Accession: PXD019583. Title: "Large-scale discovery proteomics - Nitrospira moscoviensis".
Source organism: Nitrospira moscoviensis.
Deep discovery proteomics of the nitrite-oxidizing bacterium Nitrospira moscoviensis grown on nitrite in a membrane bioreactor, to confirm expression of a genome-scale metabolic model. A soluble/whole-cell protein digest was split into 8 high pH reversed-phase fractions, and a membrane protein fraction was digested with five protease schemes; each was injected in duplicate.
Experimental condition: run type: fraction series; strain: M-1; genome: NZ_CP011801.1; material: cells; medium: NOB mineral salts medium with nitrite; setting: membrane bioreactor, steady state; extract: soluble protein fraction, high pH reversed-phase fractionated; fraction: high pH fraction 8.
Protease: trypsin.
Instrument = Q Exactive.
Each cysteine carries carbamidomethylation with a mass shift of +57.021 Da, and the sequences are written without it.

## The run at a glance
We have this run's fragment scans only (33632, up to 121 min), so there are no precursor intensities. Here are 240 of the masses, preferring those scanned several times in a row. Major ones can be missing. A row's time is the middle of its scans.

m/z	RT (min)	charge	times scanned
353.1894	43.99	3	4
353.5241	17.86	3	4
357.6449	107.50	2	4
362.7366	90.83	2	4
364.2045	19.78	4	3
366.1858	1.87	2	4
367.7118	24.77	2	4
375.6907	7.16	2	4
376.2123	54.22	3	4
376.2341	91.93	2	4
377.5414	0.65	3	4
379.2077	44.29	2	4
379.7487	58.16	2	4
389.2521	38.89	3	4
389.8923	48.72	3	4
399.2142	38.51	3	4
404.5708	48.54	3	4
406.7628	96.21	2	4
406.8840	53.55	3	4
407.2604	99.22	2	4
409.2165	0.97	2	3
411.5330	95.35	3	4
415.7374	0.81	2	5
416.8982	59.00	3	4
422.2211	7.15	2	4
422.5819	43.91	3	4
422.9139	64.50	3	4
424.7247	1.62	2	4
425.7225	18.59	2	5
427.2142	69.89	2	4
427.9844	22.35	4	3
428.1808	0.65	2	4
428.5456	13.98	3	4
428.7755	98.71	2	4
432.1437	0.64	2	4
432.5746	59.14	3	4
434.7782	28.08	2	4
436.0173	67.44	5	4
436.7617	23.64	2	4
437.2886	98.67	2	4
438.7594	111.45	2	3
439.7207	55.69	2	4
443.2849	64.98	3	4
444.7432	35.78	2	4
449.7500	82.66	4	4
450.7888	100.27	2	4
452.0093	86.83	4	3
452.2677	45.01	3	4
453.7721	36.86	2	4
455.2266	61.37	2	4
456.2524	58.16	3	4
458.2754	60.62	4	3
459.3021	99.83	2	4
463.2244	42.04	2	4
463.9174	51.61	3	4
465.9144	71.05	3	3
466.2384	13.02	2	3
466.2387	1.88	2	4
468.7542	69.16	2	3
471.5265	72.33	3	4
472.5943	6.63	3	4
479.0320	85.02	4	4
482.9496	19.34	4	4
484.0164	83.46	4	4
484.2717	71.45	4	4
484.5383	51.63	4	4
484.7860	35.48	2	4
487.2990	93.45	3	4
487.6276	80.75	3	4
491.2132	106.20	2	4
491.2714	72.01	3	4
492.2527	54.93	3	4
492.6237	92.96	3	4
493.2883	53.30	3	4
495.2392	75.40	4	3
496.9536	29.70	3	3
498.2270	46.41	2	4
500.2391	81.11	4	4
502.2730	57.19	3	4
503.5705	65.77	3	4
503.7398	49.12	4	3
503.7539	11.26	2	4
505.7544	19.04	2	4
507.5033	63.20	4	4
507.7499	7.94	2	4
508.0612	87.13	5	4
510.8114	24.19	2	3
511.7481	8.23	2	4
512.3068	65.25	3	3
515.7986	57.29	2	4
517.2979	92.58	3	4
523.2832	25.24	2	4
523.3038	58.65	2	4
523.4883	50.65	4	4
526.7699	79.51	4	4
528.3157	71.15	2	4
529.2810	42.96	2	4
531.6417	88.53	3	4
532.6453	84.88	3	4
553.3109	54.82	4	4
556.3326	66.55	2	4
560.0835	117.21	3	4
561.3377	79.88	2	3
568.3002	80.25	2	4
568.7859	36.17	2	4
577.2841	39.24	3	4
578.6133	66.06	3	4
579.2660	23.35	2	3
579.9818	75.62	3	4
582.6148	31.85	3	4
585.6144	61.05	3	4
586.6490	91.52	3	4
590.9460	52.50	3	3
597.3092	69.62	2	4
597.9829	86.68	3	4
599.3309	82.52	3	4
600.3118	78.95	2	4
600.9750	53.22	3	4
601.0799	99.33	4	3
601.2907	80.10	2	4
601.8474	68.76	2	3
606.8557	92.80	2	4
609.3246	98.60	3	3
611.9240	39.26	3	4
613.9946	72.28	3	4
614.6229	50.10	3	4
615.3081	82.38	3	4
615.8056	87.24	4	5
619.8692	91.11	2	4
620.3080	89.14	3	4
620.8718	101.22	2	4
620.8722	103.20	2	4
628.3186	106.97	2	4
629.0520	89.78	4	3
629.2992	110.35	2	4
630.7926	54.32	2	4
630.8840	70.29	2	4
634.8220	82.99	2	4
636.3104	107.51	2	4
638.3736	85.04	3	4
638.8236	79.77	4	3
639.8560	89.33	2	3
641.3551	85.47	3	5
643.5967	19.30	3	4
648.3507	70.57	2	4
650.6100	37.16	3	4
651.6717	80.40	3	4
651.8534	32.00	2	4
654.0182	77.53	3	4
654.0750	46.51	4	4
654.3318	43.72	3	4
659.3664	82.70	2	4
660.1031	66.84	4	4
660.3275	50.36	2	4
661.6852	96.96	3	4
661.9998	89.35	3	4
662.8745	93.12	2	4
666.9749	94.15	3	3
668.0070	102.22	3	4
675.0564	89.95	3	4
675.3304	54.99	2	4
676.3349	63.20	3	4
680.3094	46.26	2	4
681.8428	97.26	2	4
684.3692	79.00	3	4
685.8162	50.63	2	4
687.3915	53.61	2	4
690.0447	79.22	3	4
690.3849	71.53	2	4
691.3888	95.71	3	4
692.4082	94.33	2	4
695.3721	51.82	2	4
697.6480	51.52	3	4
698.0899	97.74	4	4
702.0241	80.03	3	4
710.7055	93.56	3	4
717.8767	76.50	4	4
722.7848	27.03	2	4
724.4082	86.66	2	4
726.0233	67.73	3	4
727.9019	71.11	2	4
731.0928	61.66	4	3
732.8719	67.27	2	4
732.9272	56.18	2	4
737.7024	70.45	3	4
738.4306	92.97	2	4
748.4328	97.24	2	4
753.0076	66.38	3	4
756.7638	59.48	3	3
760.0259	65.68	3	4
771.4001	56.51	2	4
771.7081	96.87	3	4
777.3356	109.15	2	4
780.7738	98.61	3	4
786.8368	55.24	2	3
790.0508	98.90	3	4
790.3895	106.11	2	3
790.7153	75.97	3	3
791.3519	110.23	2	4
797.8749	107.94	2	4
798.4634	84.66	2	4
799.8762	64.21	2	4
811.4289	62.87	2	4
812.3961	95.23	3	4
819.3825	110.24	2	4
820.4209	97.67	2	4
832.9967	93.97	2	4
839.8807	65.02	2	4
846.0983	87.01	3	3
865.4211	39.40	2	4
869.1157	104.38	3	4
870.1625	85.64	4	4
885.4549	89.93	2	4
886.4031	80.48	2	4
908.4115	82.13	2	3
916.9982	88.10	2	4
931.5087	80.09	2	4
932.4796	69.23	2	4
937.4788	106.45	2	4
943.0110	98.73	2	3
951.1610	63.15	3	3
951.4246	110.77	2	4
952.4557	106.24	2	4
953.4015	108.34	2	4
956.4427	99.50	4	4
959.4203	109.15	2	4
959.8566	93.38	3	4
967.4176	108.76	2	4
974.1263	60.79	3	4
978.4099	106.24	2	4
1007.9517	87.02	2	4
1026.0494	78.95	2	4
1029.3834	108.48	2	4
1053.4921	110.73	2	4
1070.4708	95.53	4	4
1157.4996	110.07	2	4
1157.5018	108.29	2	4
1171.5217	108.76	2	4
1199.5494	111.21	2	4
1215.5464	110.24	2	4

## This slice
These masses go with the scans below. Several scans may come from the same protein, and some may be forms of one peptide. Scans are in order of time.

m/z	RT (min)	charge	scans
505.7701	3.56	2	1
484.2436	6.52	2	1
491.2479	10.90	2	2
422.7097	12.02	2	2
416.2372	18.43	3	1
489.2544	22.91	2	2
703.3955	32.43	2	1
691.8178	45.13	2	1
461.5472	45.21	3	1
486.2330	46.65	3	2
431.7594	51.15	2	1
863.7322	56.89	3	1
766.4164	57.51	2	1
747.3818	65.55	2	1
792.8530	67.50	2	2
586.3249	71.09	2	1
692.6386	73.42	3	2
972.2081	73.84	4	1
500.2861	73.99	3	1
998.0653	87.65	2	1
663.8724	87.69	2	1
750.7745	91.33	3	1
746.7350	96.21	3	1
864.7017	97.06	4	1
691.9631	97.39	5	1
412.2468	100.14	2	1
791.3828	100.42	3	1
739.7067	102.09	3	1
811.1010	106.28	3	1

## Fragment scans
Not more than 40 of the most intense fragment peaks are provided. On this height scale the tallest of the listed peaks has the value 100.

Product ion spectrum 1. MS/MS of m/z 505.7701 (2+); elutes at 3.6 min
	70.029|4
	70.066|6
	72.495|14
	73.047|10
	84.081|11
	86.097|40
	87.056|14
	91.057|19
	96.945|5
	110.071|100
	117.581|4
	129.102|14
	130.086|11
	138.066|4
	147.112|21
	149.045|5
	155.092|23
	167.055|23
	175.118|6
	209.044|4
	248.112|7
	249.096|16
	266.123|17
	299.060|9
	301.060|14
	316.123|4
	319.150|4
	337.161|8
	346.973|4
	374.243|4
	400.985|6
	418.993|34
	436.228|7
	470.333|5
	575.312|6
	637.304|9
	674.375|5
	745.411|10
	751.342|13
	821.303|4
Peptide candidates:
#1 HQAVSNNIK: 0.99
Assignments:
84.081 → Imm-K-17
86.097 → Imm-L/I
87.056 → Imm-N
110.071 → Imm-H
129.102 → y1-18
130.086 → y1-17
147.112 → y1
248.112 → b2-18
249.096 → b2-17
266.123 → b2
316.123 → int(SNN)
319.150 → b3-18
337.161 → b3
374.243 → y3
436.228 → b4
575.312 → y5
637.304 → b6
674.375 → y6
745.411 → y7
751.342 → b7

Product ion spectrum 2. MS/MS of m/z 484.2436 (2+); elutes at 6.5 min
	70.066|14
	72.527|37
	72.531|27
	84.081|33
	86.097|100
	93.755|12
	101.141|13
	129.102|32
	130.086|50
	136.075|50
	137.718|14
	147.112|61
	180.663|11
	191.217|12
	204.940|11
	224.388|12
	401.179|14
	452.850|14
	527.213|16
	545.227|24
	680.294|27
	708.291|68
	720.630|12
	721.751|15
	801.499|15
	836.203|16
Peptide candidates:
#1 REDGSYIK: 0.98
Assignments:
84.081 → Imm-K-17
86.097 → Imm-L/I
129.102 → y1-18
130.086 → y1-17
136.075 → Imm-Y
147.112 → y1
401.179 → b3
527.213 → b5-18
545.227 → b5
708.291 → b6

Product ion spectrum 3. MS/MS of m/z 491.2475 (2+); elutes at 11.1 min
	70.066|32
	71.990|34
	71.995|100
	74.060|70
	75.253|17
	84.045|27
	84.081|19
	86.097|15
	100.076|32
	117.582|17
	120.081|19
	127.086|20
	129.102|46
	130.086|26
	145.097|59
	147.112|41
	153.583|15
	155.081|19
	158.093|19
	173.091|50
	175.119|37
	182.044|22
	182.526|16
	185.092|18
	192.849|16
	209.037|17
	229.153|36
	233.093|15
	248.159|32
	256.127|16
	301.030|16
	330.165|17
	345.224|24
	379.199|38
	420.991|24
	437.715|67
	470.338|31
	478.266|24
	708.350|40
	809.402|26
Peptide candidates:
#1 ATTTEVMTK: 0.99
Assignments:
74.060 → Imm-T
84.045 → Imm-E-18
84.081 → Imm-K-17
129.102 → y1-18
130.086 → y1-17
145.097 → a2
147.112 → y1
155.081 → b2-18
173.091 → b2
248.159 → y2
256.127 → b3-18
330.165 → int(TEV)
379.199 → y3
478.266 → y4
708.350 → y6
809.402 → y7

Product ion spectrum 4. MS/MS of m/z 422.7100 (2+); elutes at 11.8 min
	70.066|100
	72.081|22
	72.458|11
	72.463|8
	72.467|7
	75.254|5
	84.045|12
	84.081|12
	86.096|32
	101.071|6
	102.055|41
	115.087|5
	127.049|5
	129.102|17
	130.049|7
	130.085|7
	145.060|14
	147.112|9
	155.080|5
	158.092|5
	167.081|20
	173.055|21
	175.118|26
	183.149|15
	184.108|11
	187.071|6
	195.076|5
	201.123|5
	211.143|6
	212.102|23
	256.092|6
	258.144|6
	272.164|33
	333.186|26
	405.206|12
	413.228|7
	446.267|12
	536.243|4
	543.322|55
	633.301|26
Peptide candidates:
#1 DGEPIGTR: 0.99
Assignments:
70.066 → Imm-P
84.045 → Imm-E-18
86.096 → Imm-L/I
102.055 → Imm-E
145.060 → a2
158.092 → y1-17
173.055 → b2
175.118 → y1
183.149 → int(PI-28)
187.071 → int(GE)
211.143 → int(PI)
272.164 → y5(2+)
333.186 → y3
446.267 → y4
543.322 → y5

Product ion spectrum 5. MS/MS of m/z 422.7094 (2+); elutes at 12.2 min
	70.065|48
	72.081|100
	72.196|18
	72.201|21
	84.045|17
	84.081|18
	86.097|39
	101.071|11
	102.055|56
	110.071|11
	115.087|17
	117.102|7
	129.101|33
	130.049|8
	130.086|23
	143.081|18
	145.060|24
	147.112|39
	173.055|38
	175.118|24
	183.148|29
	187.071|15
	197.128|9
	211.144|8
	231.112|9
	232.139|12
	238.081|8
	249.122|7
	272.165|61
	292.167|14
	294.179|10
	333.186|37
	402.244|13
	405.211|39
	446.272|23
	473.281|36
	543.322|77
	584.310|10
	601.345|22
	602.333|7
The same precursor as scan 4 and at about the same time. The peaks in common include scan 4's b2, y1, y3, y4, y5 and y5(2+).
Peptide candidates:
#1 DGEPIGTR: 0.99
Assignments:
70.065 → Imm-P
84.045 → Imm-E-18
86.097 → Imm-L/I
102.055 → Imm-E
145.060 → a2
173.055 → b2
175.118 → y1
272.165 → y5(2+)
333.186 → y3
446.272 → y4
543.322 → y5

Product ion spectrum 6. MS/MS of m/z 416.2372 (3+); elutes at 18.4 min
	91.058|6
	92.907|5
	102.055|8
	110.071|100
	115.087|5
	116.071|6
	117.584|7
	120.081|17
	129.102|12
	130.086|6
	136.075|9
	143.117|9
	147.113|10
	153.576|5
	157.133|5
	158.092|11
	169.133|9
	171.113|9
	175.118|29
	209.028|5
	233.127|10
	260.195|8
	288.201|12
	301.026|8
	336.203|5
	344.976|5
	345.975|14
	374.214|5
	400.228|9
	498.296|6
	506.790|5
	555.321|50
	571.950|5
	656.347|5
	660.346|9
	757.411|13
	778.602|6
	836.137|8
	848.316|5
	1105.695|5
Peptide candidates:
#1 HPVRPGSEVLR: 0.99
Assignments:
102.055 → Imm-E
110.071 → Imm-H
158.092 → y1-17
175.118 → y1
288.201 → y2
498.296 → y4-18
506.790 → y9(2+)
555.321 → y10(2+)
757.411 → y7

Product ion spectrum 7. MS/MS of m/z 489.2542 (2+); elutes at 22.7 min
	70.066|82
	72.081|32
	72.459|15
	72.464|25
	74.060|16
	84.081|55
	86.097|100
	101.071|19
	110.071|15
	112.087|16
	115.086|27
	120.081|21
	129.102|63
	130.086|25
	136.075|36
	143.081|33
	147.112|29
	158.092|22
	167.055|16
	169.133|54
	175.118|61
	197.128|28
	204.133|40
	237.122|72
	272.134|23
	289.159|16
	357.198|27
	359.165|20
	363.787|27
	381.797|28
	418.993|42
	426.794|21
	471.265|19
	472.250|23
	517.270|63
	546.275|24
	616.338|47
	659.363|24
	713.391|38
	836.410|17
Peptide candidates:
#1 TYPVVENR: 0.99
Assignments:
70.066 → Imm-P
72.081 → Imm-V
74.060 → a1
112.087 → Imm-R-17
136.075 → Imm-Y
158.092 → y1-17
175.118 → y1
237.122 → a2
272.134 → y2-17
289.159 → y2
357.198 → y6(2+)
517.270 → y4
616.338 → y5
713.391 → y6

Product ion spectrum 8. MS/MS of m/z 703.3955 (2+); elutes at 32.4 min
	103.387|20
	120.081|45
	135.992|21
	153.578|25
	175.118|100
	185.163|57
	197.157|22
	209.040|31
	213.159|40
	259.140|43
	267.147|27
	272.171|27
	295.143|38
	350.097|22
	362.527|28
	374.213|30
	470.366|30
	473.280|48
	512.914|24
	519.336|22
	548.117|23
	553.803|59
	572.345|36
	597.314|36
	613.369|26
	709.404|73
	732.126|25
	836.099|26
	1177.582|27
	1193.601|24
Peptide candidates:
#1 LVSPSNVHVVGAAR: 0.99
Assignments:
175.118 → y1
185.163 → a2
213.159 → b2
374.213 → y4
473.280 → y5
553.803 → y11(2+)
572.345 → y6
597.314 → y12(2+)
709.404 → y7

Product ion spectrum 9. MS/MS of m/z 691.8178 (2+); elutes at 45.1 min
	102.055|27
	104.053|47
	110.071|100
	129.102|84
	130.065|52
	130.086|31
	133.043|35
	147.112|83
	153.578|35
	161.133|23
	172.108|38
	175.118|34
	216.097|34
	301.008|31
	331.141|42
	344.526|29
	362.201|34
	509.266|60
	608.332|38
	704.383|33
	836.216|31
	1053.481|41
Peptide candidates:
#1 QAMCFHVFGGTK: 0.90
Assignments:
104.053 → Imm-M
110.071 → Imm-H
129.102 → y1-18
130.086 → y1-17
133.043 → Imm-C(cam)
147.112 → y1
172.108 → a2
216.097 → int(GGT)
331.141 → b3
362.201 → y4
509.266 → y5
608.332 → y6

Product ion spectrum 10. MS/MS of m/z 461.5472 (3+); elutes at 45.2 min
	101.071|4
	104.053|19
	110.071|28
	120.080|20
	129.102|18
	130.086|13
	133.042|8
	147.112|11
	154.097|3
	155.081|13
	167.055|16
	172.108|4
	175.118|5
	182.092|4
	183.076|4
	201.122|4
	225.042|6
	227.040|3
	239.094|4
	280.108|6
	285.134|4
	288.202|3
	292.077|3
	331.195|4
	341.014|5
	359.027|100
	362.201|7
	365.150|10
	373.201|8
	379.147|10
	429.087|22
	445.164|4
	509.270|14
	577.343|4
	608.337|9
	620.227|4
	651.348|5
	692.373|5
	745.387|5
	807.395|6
Same neutral mass as scan 9, at another charge and at about the same time. Recurring here: scan 9's y1, y4, y5 and y6.
Peptide candidates:
#1 QAMCFHVFGGTK: 0.90
Assignments:
101.071 → a1
104.053 → Imm-M
110.071 → Imm-H
120.080 → Imm-F
129.102 → y1-18
130.086 → y1-17
133.042 → Imm-C(cam)
147.112 → y1
172.108 → a2
182.092 → b2-18
183.076 → b2-17
362.201 → y4
373.201 → y7(2+)
379.147 → b6-18(2+)
445.164 → int(CFH)
509.270 → y5
608.337 → y6
620.227 → b5-18

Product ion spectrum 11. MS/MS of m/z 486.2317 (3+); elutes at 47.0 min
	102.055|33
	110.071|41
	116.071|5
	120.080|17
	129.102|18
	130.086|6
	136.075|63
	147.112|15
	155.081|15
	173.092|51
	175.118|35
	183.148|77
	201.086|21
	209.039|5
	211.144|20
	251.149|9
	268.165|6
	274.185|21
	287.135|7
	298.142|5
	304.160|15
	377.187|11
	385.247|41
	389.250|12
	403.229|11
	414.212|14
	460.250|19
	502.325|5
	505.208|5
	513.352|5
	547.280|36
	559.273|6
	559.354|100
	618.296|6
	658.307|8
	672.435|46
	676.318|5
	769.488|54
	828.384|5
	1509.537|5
Peptide candidates:
#1 YLHFGYESGVER: 0.99
Assignments:
102.055 → Imm-E
110.071 → Imm-H
120.080 → Imm-F
136.075 → Imm-Y
175.118 → y1
287.135 → y2-17
304.160 → y2
403.229 → y3
414.212 → b3
460.250 → y4
547.280 → y5
618.296 → b5
658.307 → y6-18
676.318 → y6
Looks chimeric with: AEPLGLTIR, 2+, precursor 485.29. Ions: b2 201.086, y3 389.250, y5 559.354, y6 672.435, y7 769.488

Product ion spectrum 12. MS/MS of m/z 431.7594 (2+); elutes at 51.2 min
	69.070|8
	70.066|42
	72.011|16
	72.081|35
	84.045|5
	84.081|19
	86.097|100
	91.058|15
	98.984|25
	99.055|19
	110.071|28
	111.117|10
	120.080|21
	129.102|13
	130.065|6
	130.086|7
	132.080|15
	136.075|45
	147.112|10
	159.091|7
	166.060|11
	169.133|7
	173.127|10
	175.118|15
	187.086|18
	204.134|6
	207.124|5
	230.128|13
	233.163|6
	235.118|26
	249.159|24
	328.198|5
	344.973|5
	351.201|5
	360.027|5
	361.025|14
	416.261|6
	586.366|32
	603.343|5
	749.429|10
Peptide candidates:
#1 IYGLAGLR: 0.99
Assignments:
86.097 → Imm-L/I
136.075 → Imm-Y
175.118 → y1
249.159 → a2
328.198 → y3-17
416.261 → y4
586.366 → y6
749.429 → y7

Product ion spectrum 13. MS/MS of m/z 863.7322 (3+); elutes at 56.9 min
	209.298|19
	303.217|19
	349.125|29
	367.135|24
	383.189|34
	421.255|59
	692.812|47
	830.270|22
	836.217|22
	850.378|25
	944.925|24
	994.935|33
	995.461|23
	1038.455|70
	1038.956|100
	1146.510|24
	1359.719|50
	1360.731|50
Peptide candidates:
#1 AVETISTSTLSDSDSSDSRNDFVR: 0.60
Assignments:
383.189 → b4-18
421.255 → y3
692.812 → y12(2+)
850.378 → y15(2+)
994.935 → y18(2+)
1038.455 → y19(2+)
1038.956 → y19(2+) iso1

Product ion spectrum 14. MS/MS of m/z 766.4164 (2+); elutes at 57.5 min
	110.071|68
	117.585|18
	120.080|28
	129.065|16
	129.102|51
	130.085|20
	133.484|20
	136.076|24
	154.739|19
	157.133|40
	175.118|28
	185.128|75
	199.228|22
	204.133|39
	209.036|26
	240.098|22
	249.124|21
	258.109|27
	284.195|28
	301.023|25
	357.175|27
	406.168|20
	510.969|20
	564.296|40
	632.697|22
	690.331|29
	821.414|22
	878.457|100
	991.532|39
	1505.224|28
Peptide candidates:
#1 ALVEQLGGTVSSSVGK: 0.90
Assignments:
129.102 → y1-18
130.085 → y1-17
157.133 → a2
185.128 → b2
204.133 → y2
284.195 → b3
357.175 → int(VEQ)
564.296 → y6
878.457 → y10
991.532 → y11

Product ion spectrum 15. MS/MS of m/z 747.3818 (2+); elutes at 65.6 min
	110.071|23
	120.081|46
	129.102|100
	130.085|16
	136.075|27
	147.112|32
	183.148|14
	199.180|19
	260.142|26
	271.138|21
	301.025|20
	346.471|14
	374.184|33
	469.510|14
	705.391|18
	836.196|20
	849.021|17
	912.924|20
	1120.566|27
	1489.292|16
Peptide candidates:
#1 MKNPFGNMSNILK: 0.90
Assignments:
120.081 → Imm-F
129.102 → y1-18
130.085 → y1-17
147.112 → y1
260.142 → b2
374.184 → b3
705.391 → y6
1120.566 → y10

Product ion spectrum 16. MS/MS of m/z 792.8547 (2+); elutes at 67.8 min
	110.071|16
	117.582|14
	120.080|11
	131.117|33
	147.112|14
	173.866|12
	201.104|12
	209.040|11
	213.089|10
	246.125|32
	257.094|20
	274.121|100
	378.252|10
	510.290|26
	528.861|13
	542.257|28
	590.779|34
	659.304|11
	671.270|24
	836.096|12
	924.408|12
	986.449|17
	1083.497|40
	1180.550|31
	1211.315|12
Peptide candidates:
#1 ICMPPMETDLSYK: 0.99
Assignments:
147.112 → y1
246.125 → a2
274.121 → b2
510.290 → y4
542.257 → y9(2+)
590.779 → y10(2+)
671.270 → int(PPMETD)
986.449 → y8
1083.497 → y9
1180.550 → y10

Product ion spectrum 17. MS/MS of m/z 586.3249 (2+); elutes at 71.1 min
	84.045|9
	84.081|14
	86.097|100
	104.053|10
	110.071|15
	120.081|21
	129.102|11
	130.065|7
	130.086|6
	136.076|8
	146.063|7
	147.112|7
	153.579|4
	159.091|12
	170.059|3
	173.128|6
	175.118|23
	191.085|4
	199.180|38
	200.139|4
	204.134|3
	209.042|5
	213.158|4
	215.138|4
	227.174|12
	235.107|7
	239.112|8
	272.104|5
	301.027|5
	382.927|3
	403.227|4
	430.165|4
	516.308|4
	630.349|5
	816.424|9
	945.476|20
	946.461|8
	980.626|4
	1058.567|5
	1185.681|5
Peptide candidates:
#1 IIEWNIIDR: 0.99
Assignments:
84.045 → Imm-E-18
86.097 → Imm-L/I
159.091 → Imm-W
175.118 → y1
199.180 → a2
227.174 → b2
403.227 → y3
516.308 → y4
630.349 → y5
816.424 → y6
945.476 → y7
1058.567 → y8

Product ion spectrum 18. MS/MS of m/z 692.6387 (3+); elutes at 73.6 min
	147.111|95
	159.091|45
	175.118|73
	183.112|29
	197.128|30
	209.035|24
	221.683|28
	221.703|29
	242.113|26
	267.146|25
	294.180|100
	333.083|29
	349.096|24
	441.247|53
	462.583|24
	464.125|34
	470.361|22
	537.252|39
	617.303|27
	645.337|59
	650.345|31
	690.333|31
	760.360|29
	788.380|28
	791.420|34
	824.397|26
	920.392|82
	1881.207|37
Peptide candidates:
#1 LWGHGVSSCATCDGFFFK: 0.90
Assignments:
147.111 → y1
159.091 → Imm-W
294.180 → y2
333.083 → int(CDG)
441.247 → y3
645.337 → y5
650.345 → b6
760.360 → y6
824.397 → b8
920.392 → y7

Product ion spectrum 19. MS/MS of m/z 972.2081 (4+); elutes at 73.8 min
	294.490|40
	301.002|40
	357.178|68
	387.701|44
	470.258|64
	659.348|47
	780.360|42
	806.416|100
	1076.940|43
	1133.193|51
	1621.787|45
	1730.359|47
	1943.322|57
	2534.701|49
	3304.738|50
Peptide candidates:
#1 DGALLINEIAPRPHNSGHYTLDACSCSQFEQQVR selected as M+2: 0.55
Assignments:
357.178 → b4
470.258 → b5
659.348 → y5
806.416 → y6

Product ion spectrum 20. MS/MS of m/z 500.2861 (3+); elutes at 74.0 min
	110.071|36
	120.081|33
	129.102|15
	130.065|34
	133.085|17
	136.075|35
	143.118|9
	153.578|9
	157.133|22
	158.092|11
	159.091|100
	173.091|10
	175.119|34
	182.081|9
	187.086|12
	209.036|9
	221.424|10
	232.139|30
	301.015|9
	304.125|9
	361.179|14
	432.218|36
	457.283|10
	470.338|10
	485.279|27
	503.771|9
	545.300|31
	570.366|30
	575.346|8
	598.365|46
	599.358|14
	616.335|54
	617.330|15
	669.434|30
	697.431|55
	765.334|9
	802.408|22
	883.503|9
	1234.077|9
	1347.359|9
Peptide candidates:
#1 RGASLIVWAIAEGR: 0.99
Assignments:
158.092 → y1-17
159.091 → Imm-W
175.119 → y1
232.139 → y2
361.179 → y3
432.218 → y4
457.283 → a5
485.279 → b5
545.300 → y5
570.366 → a6
598.365 → b6
616.335 → y6
669.434 → a7
697.431 → b7
802.408 → y7
883.503 → b8

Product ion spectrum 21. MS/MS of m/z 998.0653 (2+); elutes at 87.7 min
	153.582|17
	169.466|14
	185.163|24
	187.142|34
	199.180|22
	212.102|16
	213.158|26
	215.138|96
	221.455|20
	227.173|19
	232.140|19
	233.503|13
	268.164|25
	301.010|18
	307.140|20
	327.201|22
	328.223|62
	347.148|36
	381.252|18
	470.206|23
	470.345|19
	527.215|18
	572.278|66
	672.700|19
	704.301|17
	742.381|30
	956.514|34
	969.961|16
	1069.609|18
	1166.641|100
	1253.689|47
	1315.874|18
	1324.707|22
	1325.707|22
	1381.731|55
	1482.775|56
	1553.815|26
Peptide candidates:
#1 TLIIATGASPITLGLPNEGR selected as M+1: 0.99
Assignments:
187.142 → a2
199.180 → int(LI-28)
212.102 → int(PN)
215.138 → b2
227.173 → int(LI)
232.140 → y2
268.164 → int(GLP)
328.223 → b3
572.278 → y5
742.381 → y7
956.514 → y9
1069.609 → y10
1166.641 → y11
1253.689 → y12
1324.707 → y13
1325.707 → y13 iso1
1381.731 → y14
1482.775 → y15
1553.815 → y16

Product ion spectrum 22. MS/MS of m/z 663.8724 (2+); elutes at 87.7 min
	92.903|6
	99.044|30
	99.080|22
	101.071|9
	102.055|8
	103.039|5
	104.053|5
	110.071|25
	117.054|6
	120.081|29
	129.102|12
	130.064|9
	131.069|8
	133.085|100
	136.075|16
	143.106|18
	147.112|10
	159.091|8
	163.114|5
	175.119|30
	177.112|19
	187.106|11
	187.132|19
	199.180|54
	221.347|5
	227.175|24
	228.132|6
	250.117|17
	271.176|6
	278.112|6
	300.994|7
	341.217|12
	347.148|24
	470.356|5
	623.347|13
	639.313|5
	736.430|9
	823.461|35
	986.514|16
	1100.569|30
Peptide candidates:
#1 LLNYSLTSFLR: 0.99
Assignments:
120.081 → Imm-F
136.075 → Imm-Y
175.119 → y1
199.180 → a2
227.175 → b2
228.132 → int(LN)
250.117 → int(NY-28)
271.176 → y2-17
278.112 → int(NY)
341.217 → b3
623.347 → y5
736.430 → y6
823.461 → y7
986.514 → y8
1100.569 → y9

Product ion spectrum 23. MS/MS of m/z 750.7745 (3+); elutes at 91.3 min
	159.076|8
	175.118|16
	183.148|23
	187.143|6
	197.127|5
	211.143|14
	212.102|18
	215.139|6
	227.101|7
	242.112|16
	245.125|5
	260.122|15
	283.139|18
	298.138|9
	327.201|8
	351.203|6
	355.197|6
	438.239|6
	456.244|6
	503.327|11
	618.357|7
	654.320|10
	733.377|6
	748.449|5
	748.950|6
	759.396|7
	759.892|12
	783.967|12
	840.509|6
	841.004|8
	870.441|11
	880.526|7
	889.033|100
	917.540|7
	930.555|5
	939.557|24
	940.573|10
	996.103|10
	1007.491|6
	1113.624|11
Peptide candidates:
#1 TGTLTPLALLRPVEVGGVTISR: 0.90
Assignments:
159.076 → b2
175.118 → y1
183.148 → int(PL-28)
187.143 → int(TL-28)
197.127 → int(PV)
211.143 → int(PL)
215.139 → int(TL)
242.112 → b3-18
245.125 → y2-17
260.122 → b3
355.197 → b4-18
456.244 → b5-18
748.449 → y14(2+)
748.950 → y14(2+) iso1
783.967 → y15(2+)
840.509 → y16(2+)
841.004 → y16(2+) iso1
880.526 → y17-17(2+)
889.033 → y17(2+)
930.555 → y18-18(2+)
939.557 → y18(2+)
996.103 → y19(2+)
1113.624 → y11

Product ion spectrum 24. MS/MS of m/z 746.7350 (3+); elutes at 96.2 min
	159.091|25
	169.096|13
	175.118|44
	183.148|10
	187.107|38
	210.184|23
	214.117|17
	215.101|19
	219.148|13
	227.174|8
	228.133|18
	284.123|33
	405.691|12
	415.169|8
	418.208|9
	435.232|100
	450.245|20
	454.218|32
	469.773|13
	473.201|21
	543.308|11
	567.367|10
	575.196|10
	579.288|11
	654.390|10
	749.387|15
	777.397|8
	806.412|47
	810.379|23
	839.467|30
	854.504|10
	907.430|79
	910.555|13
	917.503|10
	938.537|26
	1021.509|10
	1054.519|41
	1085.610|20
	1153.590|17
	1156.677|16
Peptide candidates:
#1 SRLPLSGQVFVFTGGLEAFGR: 0.99
Assignments:
175.118 → y1
228.133 → int(GGL)
450.245 → y4
469.773 → b9(2+)
543.308 → b10(2+)
567.367 → b5
579.288 → y5
654.390 → b6
749.387 → y7
806.412 → y8
839.467 → b8
938.537 → b9
1054.519 → y10
1085.610 → b10
1153.590 → y11

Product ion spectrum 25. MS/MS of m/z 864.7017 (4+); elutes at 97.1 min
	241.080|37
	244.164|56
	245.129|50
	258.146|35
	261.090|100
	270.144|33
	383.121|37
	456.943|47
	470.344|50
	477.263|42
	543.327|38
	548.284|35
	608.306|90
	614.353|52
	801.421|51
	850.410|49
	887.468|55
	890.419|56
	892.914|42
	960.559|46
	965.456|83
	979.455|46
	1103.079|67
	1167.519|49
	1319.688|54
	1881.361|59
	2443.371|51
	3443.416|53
Peptide candidates:
#1 MEVTAAHGKPVVVPLKEWTHDLEAMAAAVTPR selected as M+1: 0.60
Assignments:
261.090 → b2
543.327 → y5
614.353 → y6
887.468 → y9
890.419 → y16-18(2+)
1319.688 → b13

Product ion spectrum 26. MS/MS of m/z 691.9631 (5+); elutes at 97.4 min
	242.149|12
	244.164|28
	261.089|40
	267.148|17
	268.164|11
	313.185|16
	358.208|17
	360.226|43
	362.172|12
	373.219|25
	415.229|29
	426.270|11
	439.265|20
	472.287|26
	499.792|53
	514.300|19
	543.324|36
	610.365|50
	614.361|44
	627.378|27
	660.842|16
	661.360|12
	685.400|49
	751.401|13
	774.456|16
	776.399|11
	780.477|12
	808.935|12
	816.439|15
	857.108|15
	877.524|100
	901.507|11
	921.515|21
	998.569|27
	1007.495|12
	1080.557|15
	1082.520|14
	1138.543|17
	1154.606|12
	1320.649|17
Peptide candidates:
#1 MEVTAAHGKPVVVPLKEWTHDLEAMAAAVTPR selected as M+1: 0.60
Assignments:
242.149 → int(AAV)
261.089 → b2
313.185 → int(AAAV)
373.219 → y3
472.287 → y4
543.324 → y5
614.361 → y6
685.400 → y7
816.439 → y8
1154.606 → b21-18(2+)

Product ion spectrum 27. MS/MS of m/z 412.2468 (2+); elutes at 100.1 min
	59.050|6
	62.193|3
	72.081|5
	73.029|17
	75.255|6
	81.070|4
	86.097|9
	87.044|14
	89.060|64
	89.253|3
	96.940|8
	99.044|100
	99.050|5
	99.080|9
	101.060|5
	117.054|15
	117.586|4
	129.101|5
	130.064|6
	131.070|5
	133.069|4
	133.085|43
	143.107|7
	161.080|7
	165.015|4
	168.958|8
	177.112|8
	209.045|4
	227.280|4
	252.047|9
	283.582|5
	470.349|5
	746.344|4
Peptide candidates:
#1 KVVHGRQ: 0.35
Assignments:
72.081 → Imm-V

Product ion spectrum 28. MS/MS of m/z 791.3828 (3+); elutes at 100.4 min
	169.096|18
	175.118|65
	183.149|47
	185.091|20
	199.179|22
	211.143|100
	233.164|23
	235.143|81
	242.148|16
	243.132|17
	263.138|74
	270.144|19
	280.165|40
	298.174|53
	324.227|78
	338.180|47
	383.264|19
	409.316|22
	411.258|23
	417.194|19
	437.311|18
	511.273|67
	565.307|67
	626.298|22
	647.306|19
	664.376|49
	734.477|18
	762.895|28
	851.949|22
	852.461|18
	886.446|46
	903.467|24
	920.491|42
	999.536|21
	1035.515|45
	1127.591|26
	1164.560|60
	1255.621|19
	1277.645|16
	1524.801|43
Peptide candidates:
#1 VYVSSEIMDAIEDQQVNIYR: 0.90
Assignments:
175.118 → y1
235.143 → a2
263.138 → b2
338.180 → y2
417.194 → int(SSEI)
565.307 → y4
647.306 → b6-18
664.376 → y5
903.467 → y7-17
920.491 → y7
1035.515 → y8
1164.560 → y9
1277.645 → y10

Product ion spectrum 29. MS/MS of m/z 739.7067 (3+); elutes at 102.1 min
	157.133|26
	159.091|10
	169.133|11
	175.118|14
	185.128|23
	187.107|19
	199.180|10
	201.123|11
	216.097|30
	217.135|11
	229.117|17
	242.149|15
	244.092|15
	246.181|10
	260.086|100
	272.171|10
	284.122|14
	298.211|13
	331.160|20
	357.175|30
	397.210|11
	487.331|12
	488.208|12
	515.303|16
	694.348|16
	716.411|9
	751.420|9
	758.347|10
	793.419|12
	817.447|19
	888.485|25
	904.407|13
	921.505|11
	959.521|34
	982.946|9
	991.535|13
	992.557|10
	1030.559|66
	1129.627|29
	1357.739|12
Peptide candidates:
#1 SGDVEMLQDLVAAATNDALRK: 0.99
Assignments:
157.133 → int(AL-28)
185.128 → int(AL)
201.123 → int(VE-28)
216.097 → int(TN)
229.117 → int(VE)
242.149 → int(LQ)
244.092 → int(QD)
260.086 → b3
357.175 → int(LQD)
487.331 → y4
817.447 → y7
888.485 → y8
959.521 → y9
1030.559 → y10
1129.627 → y11
1357.739 → y13
Looks chimeric with: DRPLPDVKPGELLAVMSAGAYGFVMSSNYNSRPR, 5+, precursor 739.77. Ions: y1 175.118, y2 272.171, y4 515.303, b6 694.348, b7 793.419, b8 921.505

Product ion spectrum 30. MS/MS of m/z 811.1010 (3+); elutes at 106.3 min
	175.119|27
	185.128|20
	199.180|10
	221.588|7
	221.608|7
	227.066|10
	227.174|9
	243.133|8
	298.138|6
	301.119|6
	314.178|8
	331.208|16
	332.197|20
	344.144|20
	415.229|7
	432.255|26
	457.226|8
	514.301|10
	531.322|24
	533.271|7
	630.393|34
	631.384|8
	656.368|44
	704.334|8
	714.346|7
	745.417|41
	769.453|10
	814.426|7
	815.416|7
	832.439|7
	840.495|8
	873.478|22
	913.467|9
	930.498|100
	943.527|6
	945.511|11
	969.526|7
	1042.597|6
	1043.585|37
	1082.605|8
Peptide candidates:
#1 IAFIWNSIVEDVLGQDVVTGVR selected as M+1: 0.99
Assignments:
175.119 → y1
185.128 → b2
314.178 → y3-17
331.208 → y3
332.197 → b3
344.144 → int(VED)
415.229 → y4-17
432.255 → y4
457.226 → int(IVED)
514.301 → y5-17
531.322 → y5
630.393 → y6
814.426 → b7-18
815.416 → b7-17
832.439 → b7
873.478 → y8
913.467 → y9-17
930.498 → y9
945.511 → b8
1043.585 → y10

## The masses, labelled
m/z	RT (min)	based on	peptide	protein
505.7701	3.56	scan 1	HQAVSNNIK	DUF4365 domain-containing protein (A0A0K2GHL4)
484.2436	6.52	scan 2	REDGSYIK	rplN
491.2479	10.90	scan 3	ATTTEVMTK	Uncharacterized protein (A0A0K2GB23)
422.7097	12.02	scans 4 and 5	DGEPIGTR	rplN
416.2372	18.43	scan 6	HPVRPGSEVLR	purK
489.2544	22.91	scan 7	TYPVVENR	purK
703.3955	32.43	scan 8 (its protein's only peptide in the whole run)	LVSPSNVHVVGAAR	FlgO domain-containing protein (A0A0K2G9I6) (rests on one peptide)
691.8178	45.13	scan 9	QAMCFHVFGGTK	rplN
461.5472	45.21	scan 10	QAMCFHVFGGTK	rplN
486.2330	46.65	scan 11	YLHFGYESGVER	Uncharacterized protein (A0A0K2GB23)
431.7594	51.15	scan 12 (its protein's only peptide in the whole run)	IYGLAGLR	hisC (rests on one peptide)
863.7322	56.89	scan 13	AVETISTSTLSDSDSSDSRNDFVR (uncertain)	DUF4365 domain-containing protein (A0A0K2GHL4), if the peptide is right
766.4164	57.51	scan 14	ALVEQLGGTVSSSVGK	ligA
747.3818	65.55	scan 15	MKNPFGNMSNILK	ybaB
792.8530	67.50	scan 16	ICMPPMETDLSYK	Uncharacterized protein (A0A0K2GB23)
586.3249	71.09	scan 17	IIEWNIIDR	gltD
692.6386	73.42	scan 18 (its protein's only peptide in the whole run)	LWGHGVSSCATCDGFFFK	trxB (rests on one peptide)
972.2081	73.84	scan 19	DGALLINEIAPRPHNSGHYTLDACSCSQFEQQVR selected as M+2 (uncertain)	purK, if the peptide is right
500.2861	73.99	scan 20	RGASLIVWAIAEGR	gltD
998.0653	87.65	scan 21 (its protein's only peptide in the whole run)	TLIIATGASPITLGLPNEGR selected as M+1	trxB (rests on one peptide)
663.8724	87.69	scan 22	LLNYSLTSFLR	DUF4365 domain-containing protein (A0A0K2GHL4)
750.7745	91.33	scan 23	TGTLTPLALLRPVEVGGVTISR	ligA
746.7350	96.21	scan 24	SRLPLSGQVFVFTGGLEAFGR	ligA
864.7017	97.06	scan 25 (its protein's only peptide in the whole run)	MEVTAAHGKPVVVPLKEWTHDLEAMAAAVTPR selected as M+1 (uncertain)	hisC, if the peptide is right (rests on one peptide)
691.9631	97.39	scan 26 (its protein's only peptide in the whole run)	MEVTAAHGKPVVVPLKEWTHDLEAMAAAVTPR selected as M+1 (uncertain)	hisC, if the peptide is right (rests on one peptide)
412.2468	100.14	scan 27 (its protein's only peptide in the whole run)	KVVHGRQ (only a guess)	Uncharacterized protein (A0A0K2G756), if the peptide is right (rests on one peptide)
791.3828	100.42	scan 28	VYVSSEIMDAIEDQQVNIYR	Uncharacterized protein (A0A0K2GB23)
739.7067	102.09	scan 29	SGDVEMLQDLVAAATNDALRK	ybaB
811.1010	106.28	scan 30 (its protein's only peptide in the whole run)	IAFIWNSIVEDVLGQDVVTGVR selected as M+1	trxB (rests on one peptide)

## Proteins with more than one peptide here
- Scans 1 and 22: 2 peptides of DUF4365 domain-containing protein (NITMOv2_3731, A0A0K2GHL4). These scans cover residues 271-281 and 387-395 of its 458 residues. Scan 13 may belong here too.
- Scans 2, 4, 5, 9 and 10: 3 peptides of Large ribosomal subunit protein uL14 (rplN, A0A0K2G9V3). These scans cover residues 18-29, 71-78 and 90-97 of its 122 residues.
- Scans 3, 11, 16 and 28: 4 peptides of Uncharacterized protein (NITMOv2_1728, A0A0K2GB23). These scans cover residues 173-205, 453-464 and 472-480 of its 632 residues.
- Scans 6 and 7: 2 peptides of N5-carboxyaminoimidazole ribonucleotide synthase (purK, A0A0K2GJ53). These scans cover residues 83-93 and 201-208 of its 377 residues. Scan 19 may belong here too.
- Scans 14, 23 and 24: 3 peptides of DNA ligase (ligA, A0A0K2GCN1). These scans cover residues 368-389, 625-645 and 650-665 of its 707 residues.
- Scans 15 and 29: 2 peptides of Nucleoid-associated protein NITMOv2_0205 (ybaB, A0A0K2G6T8). These scans cover residues 1-13 and 65-85 of its 107 residues.
- Scans 17 and 20: 2 peptides of Glutamate synthase [NADPH] small chain (gltD, A0A0K2GGQ9). These scans cover residues 120-128 and 444-457 of its 478 residues.
- Scans 18, 21 and 30: 3 peptides of Thioredoxin reductase (trxB, A0A0K2G8Z8). These scans cover residues 104-141 and 193-214 of its 306 residues.